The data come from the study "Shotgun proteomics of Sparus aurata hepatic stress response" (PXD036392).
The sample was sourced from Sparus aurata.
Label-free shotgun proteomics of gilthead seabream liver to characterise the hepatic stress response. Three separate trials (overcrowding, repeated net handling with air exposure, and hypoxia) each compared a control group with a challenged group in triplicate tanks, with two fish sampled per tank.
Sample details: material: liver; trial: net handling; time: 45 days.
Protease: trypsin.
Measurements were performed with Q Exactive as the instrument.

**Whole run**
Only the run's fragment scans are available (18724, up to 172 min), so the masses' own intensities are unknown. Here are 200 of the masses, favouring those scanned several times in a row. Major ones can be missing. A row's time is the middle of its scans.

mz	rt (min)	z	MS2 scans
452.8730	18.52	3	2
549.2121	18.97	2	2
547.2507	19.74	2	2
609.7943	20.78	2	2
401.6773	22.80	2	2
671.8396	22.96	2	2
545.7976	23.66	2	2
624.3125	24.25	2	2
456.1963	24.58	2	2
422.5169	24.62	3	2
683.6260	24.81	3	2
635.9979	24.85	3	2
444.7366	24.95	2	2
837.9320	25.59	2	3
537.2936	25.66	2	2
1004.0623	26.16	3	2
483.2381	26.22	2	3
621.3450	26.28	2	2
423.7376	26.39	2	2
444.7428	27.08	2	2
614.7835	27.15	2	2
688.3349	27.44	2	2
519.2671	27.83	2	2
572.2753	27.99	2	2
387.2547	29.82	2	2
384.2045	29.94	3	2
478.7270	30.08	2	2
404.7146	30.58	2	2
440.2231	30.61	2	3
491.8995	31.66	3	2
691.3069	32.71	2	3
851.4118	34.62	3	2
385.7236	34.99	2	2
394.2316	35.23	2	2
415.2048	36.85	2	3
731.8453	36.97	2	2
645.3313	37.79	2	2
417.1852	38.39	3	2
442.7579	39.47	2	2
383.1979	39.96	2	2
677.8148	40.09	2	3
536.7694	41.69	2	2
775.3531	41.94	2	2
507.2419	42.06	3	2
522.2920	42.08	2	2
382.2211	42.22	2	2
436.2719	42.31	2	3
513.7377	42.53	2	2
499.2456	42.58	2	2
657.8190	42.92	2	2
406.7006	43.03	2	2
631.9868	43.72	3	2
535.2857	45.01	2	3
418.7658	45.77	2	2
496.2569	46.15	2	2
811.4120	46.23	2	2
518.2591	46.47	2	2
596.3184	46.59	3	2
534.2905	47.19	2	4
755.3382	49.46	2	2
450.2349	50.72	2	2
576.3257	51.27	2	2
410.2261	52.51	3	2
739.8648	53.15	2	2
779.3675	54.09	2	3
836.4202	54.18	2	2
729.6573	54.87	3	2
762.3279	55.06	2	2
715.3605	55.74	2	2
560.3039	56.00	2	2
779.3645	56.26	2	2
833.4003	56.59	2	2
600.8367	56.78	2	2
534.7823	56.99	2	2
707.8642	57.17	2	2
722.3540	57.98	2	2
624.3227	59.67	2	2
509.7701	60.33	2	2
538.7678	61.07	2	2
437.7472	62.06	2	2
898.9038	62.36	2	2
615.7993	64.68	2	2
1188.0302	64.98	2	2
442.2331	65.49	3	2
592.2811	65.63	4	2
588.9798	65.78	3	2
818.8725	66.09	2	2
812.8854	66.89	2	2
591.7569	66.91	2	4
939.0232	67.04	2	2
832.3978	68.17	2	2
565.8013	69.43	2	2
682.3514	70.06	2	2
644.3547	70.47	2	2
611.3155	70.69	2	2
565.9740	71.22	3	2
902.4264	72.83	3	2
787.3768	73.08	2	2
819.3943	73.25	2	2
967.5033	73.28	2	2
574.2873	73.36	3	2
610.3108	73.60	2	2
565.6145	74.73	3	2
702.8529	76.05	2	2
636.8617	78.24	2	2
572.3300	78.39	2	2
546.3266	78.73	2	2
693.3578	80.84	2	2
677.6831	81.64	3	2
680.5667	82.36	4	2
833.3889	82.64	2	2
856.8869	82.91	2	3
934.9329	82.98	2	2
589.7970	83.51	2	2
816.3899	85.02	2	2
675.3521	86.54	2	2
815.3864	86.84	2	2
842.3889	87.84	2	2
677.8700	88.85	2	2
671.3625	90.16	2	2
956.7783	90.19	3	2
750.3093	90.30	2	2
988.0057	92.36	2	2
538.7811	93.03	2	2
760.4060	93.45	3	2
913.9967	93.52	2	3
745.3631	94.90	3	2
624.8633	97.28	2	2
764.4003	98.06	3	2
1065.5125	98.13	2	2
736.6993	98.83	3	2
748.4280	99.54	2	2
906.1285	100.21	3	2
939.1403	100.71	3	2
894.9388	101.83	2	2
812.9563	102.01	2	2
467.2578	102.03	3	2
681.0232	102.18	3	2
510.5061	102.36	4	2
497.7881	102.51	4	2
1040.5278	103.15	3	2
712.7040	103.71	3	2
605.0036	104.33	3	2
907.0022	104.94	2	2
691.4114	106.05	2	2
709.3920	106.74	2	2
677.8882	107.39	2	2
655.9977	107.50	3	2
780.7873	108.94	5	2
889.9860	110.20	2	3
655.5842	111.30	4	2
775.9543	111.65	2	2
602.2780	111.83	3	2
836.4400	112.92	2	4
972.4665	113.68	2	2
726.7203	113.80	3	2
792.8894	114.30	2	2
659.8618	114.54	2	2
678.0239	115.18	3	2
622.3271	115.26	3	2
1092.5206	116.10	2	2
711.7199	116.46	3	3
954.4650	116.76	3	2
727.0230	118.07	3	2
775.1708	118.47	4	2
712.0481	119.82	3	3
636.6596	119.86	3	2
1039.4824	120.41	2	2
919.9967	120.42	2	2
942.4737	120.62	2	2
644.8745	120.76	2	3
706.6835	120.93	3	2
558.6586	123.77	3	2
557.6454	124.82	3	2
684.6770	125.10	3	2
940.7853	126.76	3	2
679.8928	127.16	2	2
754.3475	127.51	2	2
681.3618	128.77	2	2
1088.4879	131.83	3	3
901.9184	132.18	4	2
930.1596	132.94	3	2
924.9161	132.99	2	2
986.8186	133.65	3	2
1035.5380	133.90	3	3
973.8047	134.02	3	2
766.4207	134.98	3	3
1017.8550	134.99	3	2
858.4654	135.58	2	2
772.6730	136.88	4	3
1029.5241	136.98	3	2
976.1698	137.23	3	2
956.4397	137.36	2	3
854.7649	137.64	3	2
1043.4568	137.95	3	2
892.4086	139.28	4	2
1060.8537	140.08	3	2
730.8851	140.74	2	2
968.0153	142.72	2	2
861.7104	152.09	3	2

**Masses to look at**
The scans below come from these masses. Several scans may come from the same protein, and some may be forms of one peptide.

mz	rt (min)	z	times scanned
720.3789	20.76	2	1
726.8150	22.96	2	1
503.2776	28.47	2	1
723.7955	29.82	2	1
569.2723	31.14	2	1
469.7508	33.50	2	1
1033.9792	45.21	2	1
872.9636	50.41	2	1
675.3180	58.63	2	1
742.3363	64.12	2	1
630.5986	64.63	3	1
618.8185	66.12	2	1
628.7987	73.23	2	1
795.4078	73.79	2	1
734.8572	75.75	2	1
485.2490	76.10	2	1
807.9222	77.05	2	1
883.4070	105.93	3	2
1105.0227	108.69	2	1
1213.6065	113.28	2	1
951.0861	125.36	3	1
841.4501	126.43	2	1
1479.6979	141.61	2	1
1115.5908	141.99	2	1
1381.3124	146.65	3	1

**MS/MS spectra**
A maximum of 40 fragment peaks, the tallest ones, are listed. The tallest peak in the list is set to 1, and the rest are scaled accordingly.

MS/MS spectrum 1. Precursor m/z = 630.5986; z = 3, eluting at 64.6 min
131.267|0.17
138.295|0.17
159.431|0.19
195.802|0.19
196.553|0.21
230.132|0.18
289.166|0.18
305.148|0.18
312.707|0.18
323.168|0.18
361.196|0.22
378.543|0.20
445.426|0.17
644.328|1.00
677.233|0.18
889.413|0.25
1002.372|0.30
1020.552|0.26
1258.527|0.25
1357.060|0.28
Annotation: 361.196 = y2+ +WR, 644.328 = y4+ +PW, 889.413 = y6+ +MN
ID: ASC[Carbamidomethyl]THTNNDMNPWWR, possible, 60% / anything else, possible, 40%

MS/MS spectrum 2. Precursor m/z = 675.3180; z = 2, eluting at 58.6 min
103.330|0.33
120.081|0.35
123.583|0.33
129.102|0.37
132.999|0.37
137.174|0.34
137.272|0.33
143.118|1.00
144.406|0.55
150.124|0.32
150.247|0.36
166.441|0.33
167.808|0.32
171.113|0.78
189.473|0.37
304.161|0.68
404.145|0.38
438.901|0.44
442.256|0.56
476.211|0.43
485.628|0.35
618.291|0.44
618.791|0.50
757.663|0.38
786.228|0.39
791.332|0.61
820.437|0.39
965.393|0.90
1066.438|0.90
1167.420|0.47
Annotation: 304.161 = y2+ +ER, 476.211 = y4+ +GD, 791.332 = y6+ +WE, 965.393 = y8+ +SS, 1066.438 = y9+ +T, 171.113 = b2+ +AV, 143.118 = a2+
ID: AVLTSSWEGDER, confident, 99%

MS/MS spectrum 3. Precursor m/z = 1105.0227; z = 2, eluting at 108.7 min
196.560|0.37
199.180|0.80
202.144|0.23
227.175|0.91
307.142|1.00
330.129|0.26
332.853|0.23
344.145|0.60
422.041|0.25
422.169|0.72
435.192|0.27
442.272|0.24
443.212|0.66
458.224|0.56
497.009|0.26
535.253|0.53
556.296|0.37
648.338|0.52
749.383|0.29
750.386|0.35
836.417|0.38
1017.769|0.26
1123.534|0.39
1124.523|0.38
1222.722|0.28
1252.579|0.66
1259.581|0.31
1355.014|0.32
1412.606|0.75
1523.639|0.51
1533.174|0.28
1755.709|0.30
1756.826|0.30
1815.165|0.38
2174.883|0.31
Annotation: 307.142 = y2+ +C[Carbamidomethyl]K, 422.169 = y3+ +D, 535.253 = y4+ +L, 648.338 = y5+ +L, 749.383 = y6+ +T, 836.417 = y7+ +S, 1123.534 = y10+ +GTE, 1252.579 = y11+ +E, 1412.606 = y12+ +C[Carbamidomethyl], 227.175 = b2+ +IL, 1523.639 = y13-NH3+, 199.180 = a2+, 330.129 = internal DDV, 344.145 = internal LDD, 443.212 = internal LDDV
ID: ILLDDVQC[Carbamidomethyl]EGTESTLLDC[Carbamidomethyl]K, confident, 99%

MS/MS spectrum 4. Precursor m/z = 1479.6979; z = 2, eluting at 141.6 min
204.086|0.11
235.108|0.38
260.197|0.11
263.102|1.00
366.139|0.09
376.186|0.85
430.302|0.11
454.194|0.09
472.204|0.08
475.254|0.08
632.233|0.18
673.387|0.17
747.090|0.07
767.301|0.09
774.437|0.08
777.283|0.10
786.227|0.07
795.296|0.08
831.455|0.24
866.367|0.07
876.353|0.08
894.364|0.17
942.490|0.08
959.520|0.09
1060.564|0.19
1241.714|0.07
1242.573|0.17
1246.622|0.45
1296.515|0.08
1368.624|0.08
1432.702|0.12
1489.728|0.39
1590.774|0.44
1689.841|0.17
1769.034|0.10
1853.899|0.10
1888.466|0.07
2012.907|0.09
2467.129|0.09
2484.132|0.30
Annotation: 260.197 = y2+ +LK, 430.302 = y4+ +GI, 673.387 = y7+ +GGE, 774.437 = y8+ +T, 831.455 = y9+ +G, 959.520 = y10+ +Q, 1060.564 = y11+ +T, 1246.622 = y13+ +GE, 1432.702 = y14+ +W, 1489.728 = y15+ +G, 1590.774 = y16+ +T, 1689.841 = y17+ +V, 2484.132 = y24+, 1242.573 = y24++, 263.102 = b2+ +DF, 376.186 = b3+ +I, 475.254 = b4+ +V, 1368.624 = b12+, 942.490 = y10-NH3+, 235.108 = a2+, 472.204 = internal PSGTE, 632.233 = internal PSGTEC[Carbamidomethyl]
ID: DFIVPSGTEC[Carbamidomethyl]YVTGWGETQGTGGEGILK, confident, 99%

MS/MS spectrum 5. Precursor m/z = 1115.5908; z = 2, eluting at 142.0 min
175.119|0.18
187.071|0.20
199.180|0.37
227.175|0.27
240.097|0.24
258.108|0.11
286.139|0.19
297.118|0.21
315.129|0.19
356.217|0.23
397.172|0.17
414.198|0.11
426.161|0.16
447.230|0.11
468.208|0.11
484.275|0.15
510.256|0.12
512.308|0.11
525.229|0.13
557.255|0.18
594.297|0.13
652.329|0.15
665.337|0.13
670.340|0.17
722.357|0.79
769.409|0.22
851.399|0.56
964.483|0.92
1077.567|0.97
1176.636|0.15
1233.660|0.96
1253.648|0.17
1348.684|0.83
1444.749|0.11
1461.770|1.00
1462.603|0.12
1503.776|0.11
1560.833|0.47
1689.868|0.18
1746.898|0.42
Annotation: 175.119 = y1+ +R, 447.230 = y4+ +NSA, 594.297 = y5+ +F, 665.337 = y6+ +A, 722.357 = y7+ +G, 851.399 = y8+ +E, 964.483 = y9+ +L, 1077.567 = y10+ +I, 1176.636 = y11+ +V, 1233.660 = y12+ +G, 1348.684 = y13+ +D, 1461.770 = y14+ +L, 1560.833 = y15+ +V, 1689.868 = y16+ +E, 1746.898 = y17+ +G, 227.175 = b2+ +LI, 356.217 = b3+ +E, 484.275 = b4+ +Q, 670.340 = b6+ +GE, 769.409 = b7+ +V, 1444.749 = y14-NH3+, 652.329 = b6-H2O+, 199.180 = a2+, 187.071 = internal GE, 240.097 = internal EQ-H2O, 258.108 = internal EQ, 286.139 = internal GEV, 297.118 = internal EQG-H2O, 315.129 = internal EQG, 414.198 = internal QGEV
ID: LIEQGEVLDGVILEGAFNSAR, confident, 99%

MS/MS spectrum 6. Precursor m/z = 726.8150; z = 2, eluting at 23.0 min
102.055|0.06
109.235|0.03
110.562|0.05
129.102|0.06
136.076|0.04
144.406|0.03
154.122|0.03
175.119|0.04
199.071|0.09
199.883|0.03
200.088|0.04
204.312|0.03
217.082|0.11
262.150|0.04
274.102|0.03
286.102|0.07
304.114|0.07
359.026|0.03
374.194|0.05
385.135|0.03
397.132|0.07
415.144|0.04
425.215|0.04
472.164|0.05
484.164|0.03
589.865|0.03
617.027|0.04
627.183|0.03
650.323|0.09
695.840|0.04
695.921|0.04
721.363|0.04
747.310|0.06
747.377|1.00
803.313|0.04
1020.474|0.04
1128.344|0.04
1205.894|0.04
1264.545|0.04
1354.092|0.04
Annotation: 175.119 = y1+ +R, 262.150 = y2+ +S, 425.215 = y3+ +Y, 650.323 = y5+ +PQ, 747.377 = y6+ +P, 374.194 = y6++, 1020.474 = y9+ +SAD, 217.082 = b2+ +ES, 304.114 = b3+ +S, 803.313 = b8+, 199.071 = b2-H2O+, 286.102 = b3-H2O+, 415.144 = b4-H2O+, 102.055 = a1+, 274.102 = internal SAD, 136.076 = imm. Y
ID: ESSESADPPQYSR, confident, 99%

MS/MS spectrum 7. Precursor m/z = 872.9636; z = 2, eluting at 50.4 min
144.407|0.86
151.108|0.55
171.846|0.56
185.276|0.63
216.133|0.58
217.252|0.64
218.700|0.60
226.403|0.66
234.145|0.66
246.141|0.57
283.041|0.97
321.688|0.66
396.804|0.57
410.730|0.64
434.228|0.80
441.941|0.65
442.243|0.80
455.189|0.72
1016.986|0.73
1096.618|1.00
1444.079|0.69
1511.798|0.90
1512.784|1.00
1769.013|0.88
Annotation: 234.145 = y2+ +SK, 434.228 = y4+ +AE, 1096.618 = b10+, 1511.798 = b14+, 216.133 = y2-H2O+
ID: ILRDALNQATSQAESK, possible, 60% / anything else, possible, 40%

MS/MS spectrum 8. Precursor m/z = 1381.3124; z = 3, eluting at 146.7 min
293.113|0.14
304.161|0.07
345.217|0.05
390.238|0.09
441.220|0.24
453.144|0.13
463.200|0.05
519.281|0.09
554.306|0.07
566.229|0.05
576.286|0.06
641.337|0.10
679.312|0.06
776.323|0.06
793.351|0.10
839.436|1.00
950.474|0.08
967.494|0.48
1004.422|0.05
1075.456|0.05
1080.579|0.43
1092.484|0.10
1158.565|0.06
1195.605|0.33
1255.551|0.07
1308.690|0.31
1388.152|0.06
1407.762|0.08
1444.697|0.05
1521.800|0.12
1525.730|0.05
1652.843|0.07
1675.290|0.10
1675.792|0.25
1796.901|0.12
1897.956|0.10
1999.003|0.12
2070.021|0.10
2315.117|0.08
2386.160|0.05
Annotation: 304.161 = y2+ +ER, 441.220 = y3+ +H, 554.306 = y4+ +I, 641.337 = y5+ +S, 839.436 = y7+ +PT, 967.494 = y8+ +Q, 1080.579 = y9+ +I, 1195.605 = y10+ +D, 1308.690 = y11+ +L, 1407.762 = y12+ +V, 1521.800 = y13+ +N, 1652.843 = y14+ +M, 1796.901 = y16+ +GS, 1897.956 = y17+ +T, 1999.003 = y18+ +T, 2070.021 = y19+ +A, 2315.117 = y22+ +GGM, 2386.160 = y23+ +A, 1525.730 = y28++, 1675.290 = y31++ +PMA, 390.238 = b3+ +LLY, 519.281 = b4+ +E, 679.312 = b5+ +C[Carbamidomethyl], 793.351 = b6+ +N, 1092.484 = b9+ +PMA, 1255.551 = b10+ +Y, 950.474 = y8-NH3+, 776.323 = b6-NH3+, 1004.422 = b8-NH3+, 1075.456 = b9-NH3+, 293.113 = internal YE, 453.144 = internal YEC[Carbamidomethyl], 463.200 = internal PMAY, 566.229 = internal LYEC[Carbamidomethyl], 576.286 = internal PMAYI, 1675.792 = y31++ 13C
ID: LLYEC[Carbamidomethyl]NPMAYIMEQAGGMATTGSMNVLDIQPTSIHER, confident, 99%

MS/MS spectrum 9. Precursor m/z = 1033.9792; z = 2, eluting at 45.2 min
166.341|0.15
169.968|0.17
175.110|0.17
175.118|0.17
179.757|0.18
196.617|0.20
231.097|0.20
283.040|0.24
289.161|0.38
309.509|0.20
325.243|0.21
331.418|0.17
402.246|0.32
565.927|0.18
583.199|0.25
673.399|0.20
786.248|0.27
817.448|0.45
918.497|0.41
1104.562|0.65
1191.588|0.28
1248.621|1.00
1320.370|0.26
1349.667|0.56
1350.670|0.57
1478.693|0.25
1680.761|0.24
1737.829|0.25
Annotation: 175.118 = y1+ +R, 289.161 = y2+ +N, 402.246 = y3+ +L, 673.399 = y6+ +GTL, 817.448 = y8+ +GS, 918.497 = y9+ +T, 1104.562 = y11+ +GE, 1191.588 = y12+ +S, 1248.621 = y13+ +G, 1349.667 = y14+ +T, 1478.693 = y15+ +E, 1680.761 = y17+ +SD, 231.097 = internal TE, 1350.670 = y14+ 13C
ID: VTEGSDETGSGETGSGTLLNR, confident, 99%

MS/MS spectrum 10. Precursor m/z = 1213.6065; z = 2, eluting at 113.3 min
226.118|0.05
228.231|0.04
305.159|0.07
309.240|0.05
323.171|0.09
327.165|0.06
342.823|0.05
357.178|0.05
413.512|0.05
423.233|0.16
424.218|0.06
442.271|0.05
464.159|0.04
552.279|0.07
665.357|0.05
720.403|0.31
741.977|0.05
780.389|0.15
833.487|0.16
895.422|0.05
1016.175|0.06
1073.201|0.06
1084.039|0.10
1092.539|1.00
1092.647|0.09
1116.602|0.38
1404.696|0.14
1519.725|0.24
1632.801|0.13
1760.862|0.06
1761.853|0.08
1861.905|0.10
Annotation: 423.233 = y3+ +FTR, 720.403 = y6+ +PTV, 833.487 = y7+ +L, 1116.602 = y10+ +PGE, 1404.696 = y12+ +C[Carbamidomethyl]Q, 1519.725 = y13+ +D, 1632.801 = y14+ +I, 1760.862 = y15+ +Q, 1861.905 = y16+ +T, 1092.539 = y19++ +PPQ, 226.118 = internal PQ, 323.171 = internal PPQ, 327.165 = internal PQT, 357.178 = internal QID, 424.218 = internal PPQT, 552.279 = internal PPQTQ, 665.357 = internal PPQTQI, 1761.853 = y15+ 13C
ID: LEPPQTQIDC[Carbamidomethyl]QPGELPTVFTR, confident, 99%

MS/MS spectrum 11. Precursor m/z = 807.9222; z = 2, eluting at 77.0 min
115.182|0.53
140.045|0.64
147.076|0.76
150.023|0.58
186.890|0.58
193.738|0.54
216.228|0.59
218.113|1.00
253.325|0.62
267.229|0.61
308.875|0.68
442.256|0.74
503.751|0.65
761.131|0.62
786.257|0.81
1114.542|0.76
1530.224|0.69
Annotation: 147.076 = y1+ +Q, 218.113 = y2+ +A, 1114.542 = b12+
ID: TGNAGGRLAC[Carbamidomethyl]GVIGIAQ, possible, 60% / anything else, possible, 40%

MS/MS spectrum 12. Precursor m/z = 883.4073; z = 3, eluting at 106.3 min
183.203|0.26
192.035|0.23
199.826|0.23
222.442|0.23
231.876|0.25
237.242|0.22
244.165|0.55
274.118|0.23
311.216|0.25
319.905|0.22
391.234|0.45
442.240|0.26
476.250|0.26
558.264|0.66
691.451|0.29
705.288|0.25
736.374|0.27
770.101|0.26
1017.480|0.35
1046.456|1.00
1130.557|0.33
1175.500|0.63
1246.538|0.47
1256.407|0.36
Annotation: 244.165 = y2+ +PK, 391.234 = y3+ +F, 1046.456 = y9+, 1175.500 = y10+ +E, 1246.538 = y11+ +A, 558.264 = b5+, 1017.480 = b9+, 1130.557 = b10+ +L, 476.250 = internal FSQL
ID: ATFHTPFSQLGQSAEGC[Carbamidomethyl]SSYTFPK, probable, 90%

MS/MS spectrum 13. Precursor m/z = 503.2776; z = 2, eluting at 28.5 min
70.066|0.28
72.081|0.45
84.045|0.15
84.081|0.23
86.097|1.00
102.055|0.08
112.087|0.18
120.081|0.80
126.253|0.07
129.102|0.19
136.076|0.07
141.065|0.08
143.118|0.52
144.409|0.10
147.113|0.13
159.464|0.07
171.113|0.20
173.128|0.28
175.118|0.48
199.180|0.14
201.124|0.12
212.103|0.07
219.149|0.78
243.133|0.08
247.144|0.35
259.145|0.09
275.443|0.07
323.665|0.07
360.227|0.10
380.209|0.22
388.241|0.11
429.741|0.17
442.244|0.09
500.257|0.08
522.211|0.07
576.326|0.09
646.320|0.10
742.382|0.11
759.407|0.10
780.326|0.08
Annotation: 175.118 = y1+ +R, 388.241 = y3+ +GR, 259.145 = y4++ +E, 646.320 = y5+ +E, 323.665 = y5++, 759.407 = y6+ +L, 380.209 = y6++, 429.741 = y7++ +V, 247.144 = b2+ +FV, 360.227 = b3+ +L, 500.257 = y4-NH3+, 742.382 = y6-NH3+, 219.149 = a2+, 243.133 = internal LE, 72.081 = imm. V, 84.045 = imm. E-H2O, 86.097 = imm. L/I, 102.055 = imm. E, 112.087 = imm. R-NH3, 120.081 = imm. F
ID: FVLEEGRR, probable, 90%

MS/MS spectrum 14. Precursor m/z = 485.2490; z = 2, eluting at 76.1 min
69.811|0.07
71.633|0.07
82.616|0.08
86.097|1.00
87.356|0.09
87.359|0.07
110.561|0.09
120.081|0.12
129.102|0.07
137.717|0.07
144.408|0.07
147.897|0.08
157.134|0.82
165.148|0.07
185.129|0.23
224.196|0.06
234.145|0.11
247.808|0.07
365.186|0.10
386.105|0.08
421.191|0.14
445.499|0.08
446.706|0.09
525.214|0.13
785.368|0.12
Annotation: 234.145 = y2+ +SK, 365.186 = y3+ +M, 525.214 = y4+ +C[Carbamidomethyl], 785.368 = y6+ +LF, 185.129 = b2+ +AI, 129.102 = y1-H2O+, 157.134 = a2+, 421.191 = internal LFC[Carbamidomethyl], 86.097 = imm. L/I, 120.081 = imm. F
ID: AILFC[Carbamidomethyl]MSK, confident, 99%

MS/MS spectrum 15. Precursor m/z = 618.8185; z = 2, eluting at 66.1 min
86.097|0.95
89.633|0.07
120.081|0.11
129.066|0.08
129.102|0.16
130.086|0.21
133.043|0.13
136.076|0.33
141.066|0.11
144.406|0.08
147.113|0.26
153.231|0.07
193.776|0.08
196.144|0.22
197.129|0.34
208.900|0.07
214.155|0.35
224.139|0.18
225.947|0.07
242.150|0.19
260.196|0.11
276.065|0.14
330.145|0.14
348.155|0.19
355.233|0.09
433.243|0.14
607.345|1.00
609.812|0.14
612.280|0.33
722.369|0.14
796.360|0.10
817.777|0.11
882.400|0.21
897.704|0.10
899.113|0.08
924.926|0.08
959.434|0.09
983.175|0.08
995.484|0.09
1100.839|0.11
Annotation: 147.113 = y1+ +K, 260.196 = y2+ +I, 607.345 = y5+ +PSY, 722.369 = y6+ +D, 882.400 = y7+ +C[Carbamidomethyl], 995.484 = y8+ +I, 242.150 = b2+ +QL, 355.233 = b3+ +I, 129.102 = y1-H2O+, 130.086 = y1-NH3+, 224.139 = b2-H2O+, 612.280 = b5-H2O+, 796.360 = b7-H2O+, 959.434 = b8-H2O+, 214.155 = a2+, 609.812 = prec-H2O++, 276.065 = internal C[Carbamidomethyl]D, 330.145 = internal PSY-H2O, 348.155 = internal PSY, 86.097 = imm. L/I, 133.043 = imm. C(cam), 136.076 = imm. Y
ID: QLIC[Carbamidomethyl]DPSYIK, confident, 99%

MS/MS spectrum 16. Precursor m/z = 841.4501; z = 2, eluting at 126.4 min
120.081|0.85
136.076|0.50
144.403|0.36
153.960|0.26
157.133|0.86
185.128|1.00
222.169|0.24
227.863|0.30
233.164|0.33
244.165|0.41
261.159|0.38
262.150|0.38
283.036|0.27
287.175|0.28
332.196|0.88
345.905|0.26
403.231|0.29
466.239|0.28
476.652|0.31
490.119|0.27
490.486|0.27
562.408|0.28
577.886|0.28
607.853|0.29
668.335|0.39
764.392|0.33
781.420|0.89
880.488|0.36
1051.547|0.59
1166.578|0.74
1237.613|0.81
Annotation: 262.150 = y2+ +SR, 466.239 = y4+ +GF, 668.335 = y6+ +TT, 781.420 = y7+ +L, 880.488 = y8+ +V, 1051.547 = y10+ +GN, 1166.578 = y11+ +D, 1237.613 = y12+ +A, 185.128 = b2+ +AI, 332.196 = b3+ +F, 764.392 = y7-NH3+, 157.133 = a2+, 233.164 = internal IF-CO, 261.159 = internal IF, 120.081 = imm. F
ID: AIFLADGNVLTTGFSR, confident, 99%

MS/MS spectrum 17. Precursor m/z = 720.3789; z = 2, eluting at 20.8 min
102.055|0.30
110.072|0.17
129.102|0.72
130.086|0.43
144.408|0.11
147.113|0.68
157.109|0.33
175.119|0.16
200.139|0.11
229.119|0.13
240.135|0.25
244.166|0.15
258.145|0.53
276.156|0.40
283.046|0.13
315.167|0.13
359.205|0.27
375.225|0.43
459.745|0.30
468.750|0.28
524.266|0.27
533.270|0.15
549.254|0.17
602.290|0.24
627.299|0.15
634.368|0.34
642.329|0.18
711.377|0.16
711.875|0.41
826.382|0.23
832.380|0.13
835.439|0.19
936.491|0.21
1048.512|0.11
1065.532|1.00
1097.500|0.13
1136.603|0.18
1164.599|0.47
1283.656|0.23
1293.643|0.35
Annotation: 147.113 = y1+ +K, 276.156 = y2+ +E, 375.225 = y3+ +V, 1283.656 = y12+, 642.329 = y12++, 634.368 = b6+, 835.439 = b8+ +SN, 936.491 = b9+ +T, 468.750 = b9++, 1065.532 = b10+ +E, 533.270 = b10++, 1164.599 = b11+ +V, 1293.643 = b12+ +E, 129.102 = y1-H2O+, 130.086 = y1-NH3+, 258.145 = y2-H2O+, 459.745 = b9-H2O++, 1048.512 = b10-NH3+, 524.266 = b10-H2O++, 1136.603 = a11+, 711.377 = prec-H2O++, 229.119 = internal EV, 102.055 = imm. E
ID: RPPSPVSNTEVEK, confident, 99%

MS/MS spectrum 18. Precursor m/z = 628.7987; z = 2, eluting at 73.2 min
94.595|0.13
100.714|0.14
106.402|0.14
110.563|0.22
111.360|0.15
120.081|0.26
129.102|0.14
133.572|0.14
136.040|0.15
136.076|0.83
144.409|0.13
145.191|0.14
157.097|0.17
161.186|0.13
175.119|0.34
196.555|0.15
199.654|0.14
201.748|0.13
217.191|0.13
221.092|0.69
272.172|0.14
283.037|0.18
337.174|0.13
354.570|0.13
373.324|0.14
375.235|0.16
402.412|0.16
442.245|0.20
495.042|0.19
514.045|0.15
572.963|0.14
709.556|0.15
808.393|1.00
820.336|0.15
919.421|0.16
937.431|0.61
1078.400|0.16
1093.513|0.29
Annotation: 175.119 = y1+ +R, 375.235 = y3+ +SL, 808.393 = y7+, 937.431 = y8+ +E, 221.092 = b2+ +YG, 919.421 = y8-H2O+, 129.102 = internal GV-CO, 157.097 = internal GV, 120.081 = imm. F, 136.076 = imm. Y
ID: YGVEGFNDSLR, confident, 99%

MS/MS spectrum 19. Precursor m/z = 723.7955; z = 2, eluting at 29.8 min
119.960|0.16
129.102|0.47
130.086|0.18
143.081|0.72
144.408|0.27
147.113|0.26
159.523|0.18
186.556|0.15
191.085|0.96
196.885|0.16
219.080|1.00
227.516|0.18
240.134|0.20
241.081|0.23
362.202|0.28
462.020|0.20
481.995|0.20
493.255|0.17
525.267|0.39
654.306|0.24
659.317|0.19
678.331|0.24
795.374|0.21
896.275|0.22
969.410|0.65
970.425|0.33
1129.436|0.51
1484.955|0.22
Annotation: 147.113 = y1+ +K, 362.202 = y3+ +SQ, 525.267 = y4+ +Y, 654.306 = y5+ +E, 969.410 = y8+ +GEE, 1129.436 = y9+ +C[Carbamidomethyl], 219.080 = b2+ +SM, 129.102 = y1-H2O+, 130.086 = y1-NH3+, 191.085 = a2+
ID: SMVC[Carbamidomethyl]GEEEYSQK, confident, 99%

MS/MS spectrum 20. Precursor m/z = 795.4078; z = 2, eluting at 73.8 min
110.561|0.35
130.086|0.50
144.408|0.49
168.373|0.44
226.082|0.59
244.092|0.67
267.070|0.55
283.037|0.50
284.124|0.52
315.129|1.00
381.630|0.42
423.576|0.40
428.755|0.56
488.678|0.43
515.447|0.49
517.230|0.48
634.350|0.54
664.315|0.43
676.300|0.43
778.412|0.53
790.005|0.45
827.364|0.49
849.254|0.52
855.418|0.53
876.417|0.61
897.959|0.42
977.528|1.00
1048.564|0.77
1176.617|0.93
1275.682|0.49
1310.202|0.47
Annotation: 634.350 = y6+, 977.528 = y9+ +TEL, 1048.564 = y10+ +A, 1176.617 = y11+ +Q, 1275.682 = y12+ +V, 244.092 = b2+ +EN, 315.129 = b3+ +A, 226.082 = b2-H2O+
ID: ENAVQATELTSLGTR, probable, 90%

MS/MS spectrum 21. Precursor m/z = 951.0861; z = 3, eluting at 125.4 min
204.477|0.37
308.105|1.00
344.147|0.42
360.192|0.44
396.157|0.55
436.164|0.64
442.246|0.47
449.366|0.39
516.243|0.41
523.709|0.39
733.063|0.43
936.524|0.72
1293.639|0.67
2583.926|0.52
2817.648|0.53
Annotation: 936.524 = y8+, 308.105 = b2+ +FC[Carbamidomethyl], 436.164 = b3+ +Q, 344.147 = internal LDD
ID: FC[Carbamidomethyl]QYLQLDDMDYC[Carbamidomethyl]YPHLLSNQK, possible, 60% / anything else, possible, 40%

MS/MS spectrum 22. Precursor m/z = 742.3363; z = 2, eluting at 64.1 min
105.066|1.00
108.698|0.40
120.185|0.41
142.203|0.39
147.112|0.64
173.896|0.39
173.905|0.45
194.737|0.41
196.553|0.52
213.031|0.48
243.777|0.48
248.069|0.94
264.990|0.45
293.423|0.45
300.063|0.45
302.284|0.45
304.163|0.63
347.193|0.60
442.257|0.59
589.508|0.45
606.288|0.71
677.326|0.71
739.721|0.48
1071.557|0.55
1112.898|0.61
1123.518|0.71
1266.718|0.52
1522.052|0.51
Annotation: 147.112 = y1+ +K, 347.193 = y3+ +EA, 606.288 = y5+ +QM, 677.326 = y6+ +A, 1123.518 = y10+, 248.069 = b2+ +SC[Carbamidomethyl]
ID: SC[Carbamidomethyl]LGQNFAQMEAK, confident, 99%

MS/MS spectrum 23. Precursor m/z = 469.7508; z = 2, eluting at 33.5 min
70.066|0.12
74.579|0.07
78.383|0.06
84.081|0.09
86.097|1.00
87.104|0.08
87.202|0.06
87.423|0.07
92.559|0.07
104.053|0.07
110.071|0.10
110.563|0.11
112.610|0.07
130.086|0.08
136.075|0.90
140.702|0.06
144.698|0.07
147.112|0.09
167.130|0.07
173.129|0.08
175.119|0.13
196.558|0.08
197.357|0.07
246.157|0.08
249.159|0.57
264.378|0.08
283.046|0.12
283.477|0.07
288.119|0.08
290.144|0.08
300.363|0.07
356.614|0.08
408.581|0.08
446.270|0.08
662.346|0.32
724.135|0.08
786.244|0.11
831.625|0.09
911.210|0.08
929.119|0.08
Annotation: 175.119 = y1+ +R, 246.157 = y2+ +A, 446.270 = y4+ +SL, 662.346 = y6+ +SE, 249.159 = a2+, 86.097 = imm. L/I, 136.075 = imm. Y
ID: LYSESLAR, likely, 65% / anything else, unlikely, 35%

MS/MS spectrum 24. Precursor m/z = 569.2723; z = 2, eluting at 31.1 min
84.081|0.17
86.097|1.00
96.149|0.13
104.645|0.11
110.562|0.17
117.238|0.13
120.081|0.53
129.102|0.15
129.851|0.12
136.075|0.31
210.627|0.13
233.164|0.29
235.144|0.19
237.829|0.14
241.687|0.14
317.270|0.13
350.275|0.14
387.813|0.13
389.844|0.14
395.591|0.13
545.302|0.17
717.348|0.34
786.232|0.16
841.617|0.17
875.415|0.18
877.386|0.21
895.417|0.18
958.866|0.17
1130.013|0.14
Annotation: 545.302 = y5+, 717.348 = y7+ +GD, 877.386 = b8+, 129.102 = y1-H2O+, 233.164 = a2+, 84.081 = imm. K-NH3, 86.097 = imm. L/I, 120.081 = imm. F
ID: IFC[Carbamidomethyl]GDVGQNK, probable, 90%

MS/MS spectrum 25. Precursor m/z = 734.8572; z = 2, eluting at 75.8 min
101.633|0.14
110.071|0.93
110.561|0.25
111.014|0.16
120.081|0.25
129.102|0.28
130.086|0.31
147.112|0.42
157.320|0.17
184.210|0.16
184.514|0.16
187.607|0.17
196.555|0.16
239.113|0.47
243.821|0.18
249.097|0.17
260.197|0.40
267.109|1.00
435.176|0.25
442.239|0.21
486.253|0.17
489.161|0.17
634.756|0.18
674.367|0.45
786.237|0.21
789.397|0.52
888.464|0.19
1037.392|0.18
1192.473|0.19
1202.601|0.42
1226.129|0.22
Annotation: 147.112 = y1+ +K, 260.197 = y2+ +L, 674.367 = y6+, 789.397 = y7+ +N[Deamidated], 888.464 = y8+ +V, 1202.601 = y10+ +WQ, 267.109 = b2+ +HE, 129.102 = y1-H2O+, 130.086 = y1-NH3+, 486.253 = y4-H2O+, 249.097 = b2-H2O+, 435.176 = b3-H2O+, 239.113 = a2+, 110.071 = imm. H
ID: HEWQVN[Deamidated]GLEDLK, confident, 98%

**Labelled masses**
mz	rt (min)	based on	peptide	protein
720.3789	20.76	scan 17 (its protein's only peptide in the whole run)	RPPSPVSNTEVEK	Major histocompatibility complex class I-related gene protein-like (A0A671XKT5) (rests on one peptide)
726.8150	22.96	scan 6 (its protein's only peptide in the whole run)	ESSESADPPQYSR	THYN1 (rests on one peptide)
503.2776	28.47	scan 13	FVLEEGRR	fbp1b
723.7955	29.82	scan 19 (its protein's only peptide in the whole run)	SMVC[Carbamidomethyl]GEEEYSQK	TPM2 (rests on one peptide)
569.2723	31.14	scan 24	IFC[Carbamidomethyl]GDVGQNK	HHIPL1
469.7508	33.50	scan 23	LYSESLAR (uncertain)	GDI2, if the peptide is right
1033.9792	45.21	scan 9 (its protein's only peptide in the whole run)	VTEGSDETGSGETGSGTLLNR	NACHT domain-containing protein (A0A671XAP5) (rests on one peptide)
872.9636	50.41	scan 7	ILRDALNQATSQAESK (uncertain)	RRBP1, if the peptide is right
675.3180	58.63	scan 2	AVLTSSWEGDER	HHIPL1
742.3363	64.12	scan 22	SC[Carbamidomethyl]LGQNFAQMEAK	Cholesterol 24-hydroxylase (A0A2R2UL06)
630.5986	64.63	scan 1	ASC[Carbamidomethyl]THTNNDMNPWWR (uncertain)	F-lectin (A0A190KRF1), if the peptide is right
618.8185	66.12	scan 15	QLIC[Carbamidomethyl]DPSYIK	GDI2
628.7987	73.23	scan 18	YGVEGFNDSLR	DHRS9
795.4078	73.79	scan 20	ENAVQATELTSLGTR	C1q domain-containing protein (A0A671X089)
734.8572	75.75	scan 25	HEWQVN[Deamidated]GLEDLK	CFL1
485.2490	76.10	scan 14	AILFC[Carbamidomethyl]MSK	CFL1
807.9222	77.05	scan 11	TGNAGGRLAC[Carbamidomethyl]GVIGIAQ (uncertain)	Cu-Zn-SOD, if the peptide is right
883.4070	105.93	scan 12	ATFHTPFSQLGQSAEGC[Carbamidomethyl]SSYTFPK	ECI2
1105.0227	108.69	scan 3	ILLDDVQC[Carbamidomethyl]EGTESTLLDC[Carbamidomethyl]K	HHIPL1
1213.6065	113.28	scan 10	LEPPQTQIDC[Carbamidomethyl]QPGELPTVFTR	kng1
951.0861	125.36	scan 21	FC[Carbamidomethyl]QYLQLDDMDYC[Carbamidomethyl]YPHLLSNQK (uncertain)	HHIPL1, if the peptide is right
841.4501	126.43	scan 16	AIFLADGNVLTTGFSR	CORO1C
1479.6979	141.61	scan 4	DFIVPSGTEC[Carbamidomethyl]YVTGWGETQGTGGEGILK	PLG
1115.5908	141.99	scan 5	LIEQGEVLDGVILEGAFNSAR	ABHD12b
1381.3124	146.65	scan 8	LLYEC[Carbamidomethyl]NPMAYIMEQAGGMATTGSMNVLDIQPTSIHER	fbp1b

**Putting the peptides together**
- Scans 2, 3 and 24: 3 peptides of HHIP like 1 (HHIPL1, A0A671XGL2). These scans cover residues 252-263, 429-438 and 754-772 of its 798 residues. Scan 21 may belong here too.
- Scans 8 and 13: 2 peptides of Fructose-1,6-bisphosphatase 1 (fbp1b, A0A671VE97). These scans cover residues 17-24 and 278-314 of its 337 residues.
- Scans 14 and 25: 2 peptides of Cofilin 1 (CFL1, A0A671TTS1). These scans cover residues 90-97 and 188-199 of its 221 residues.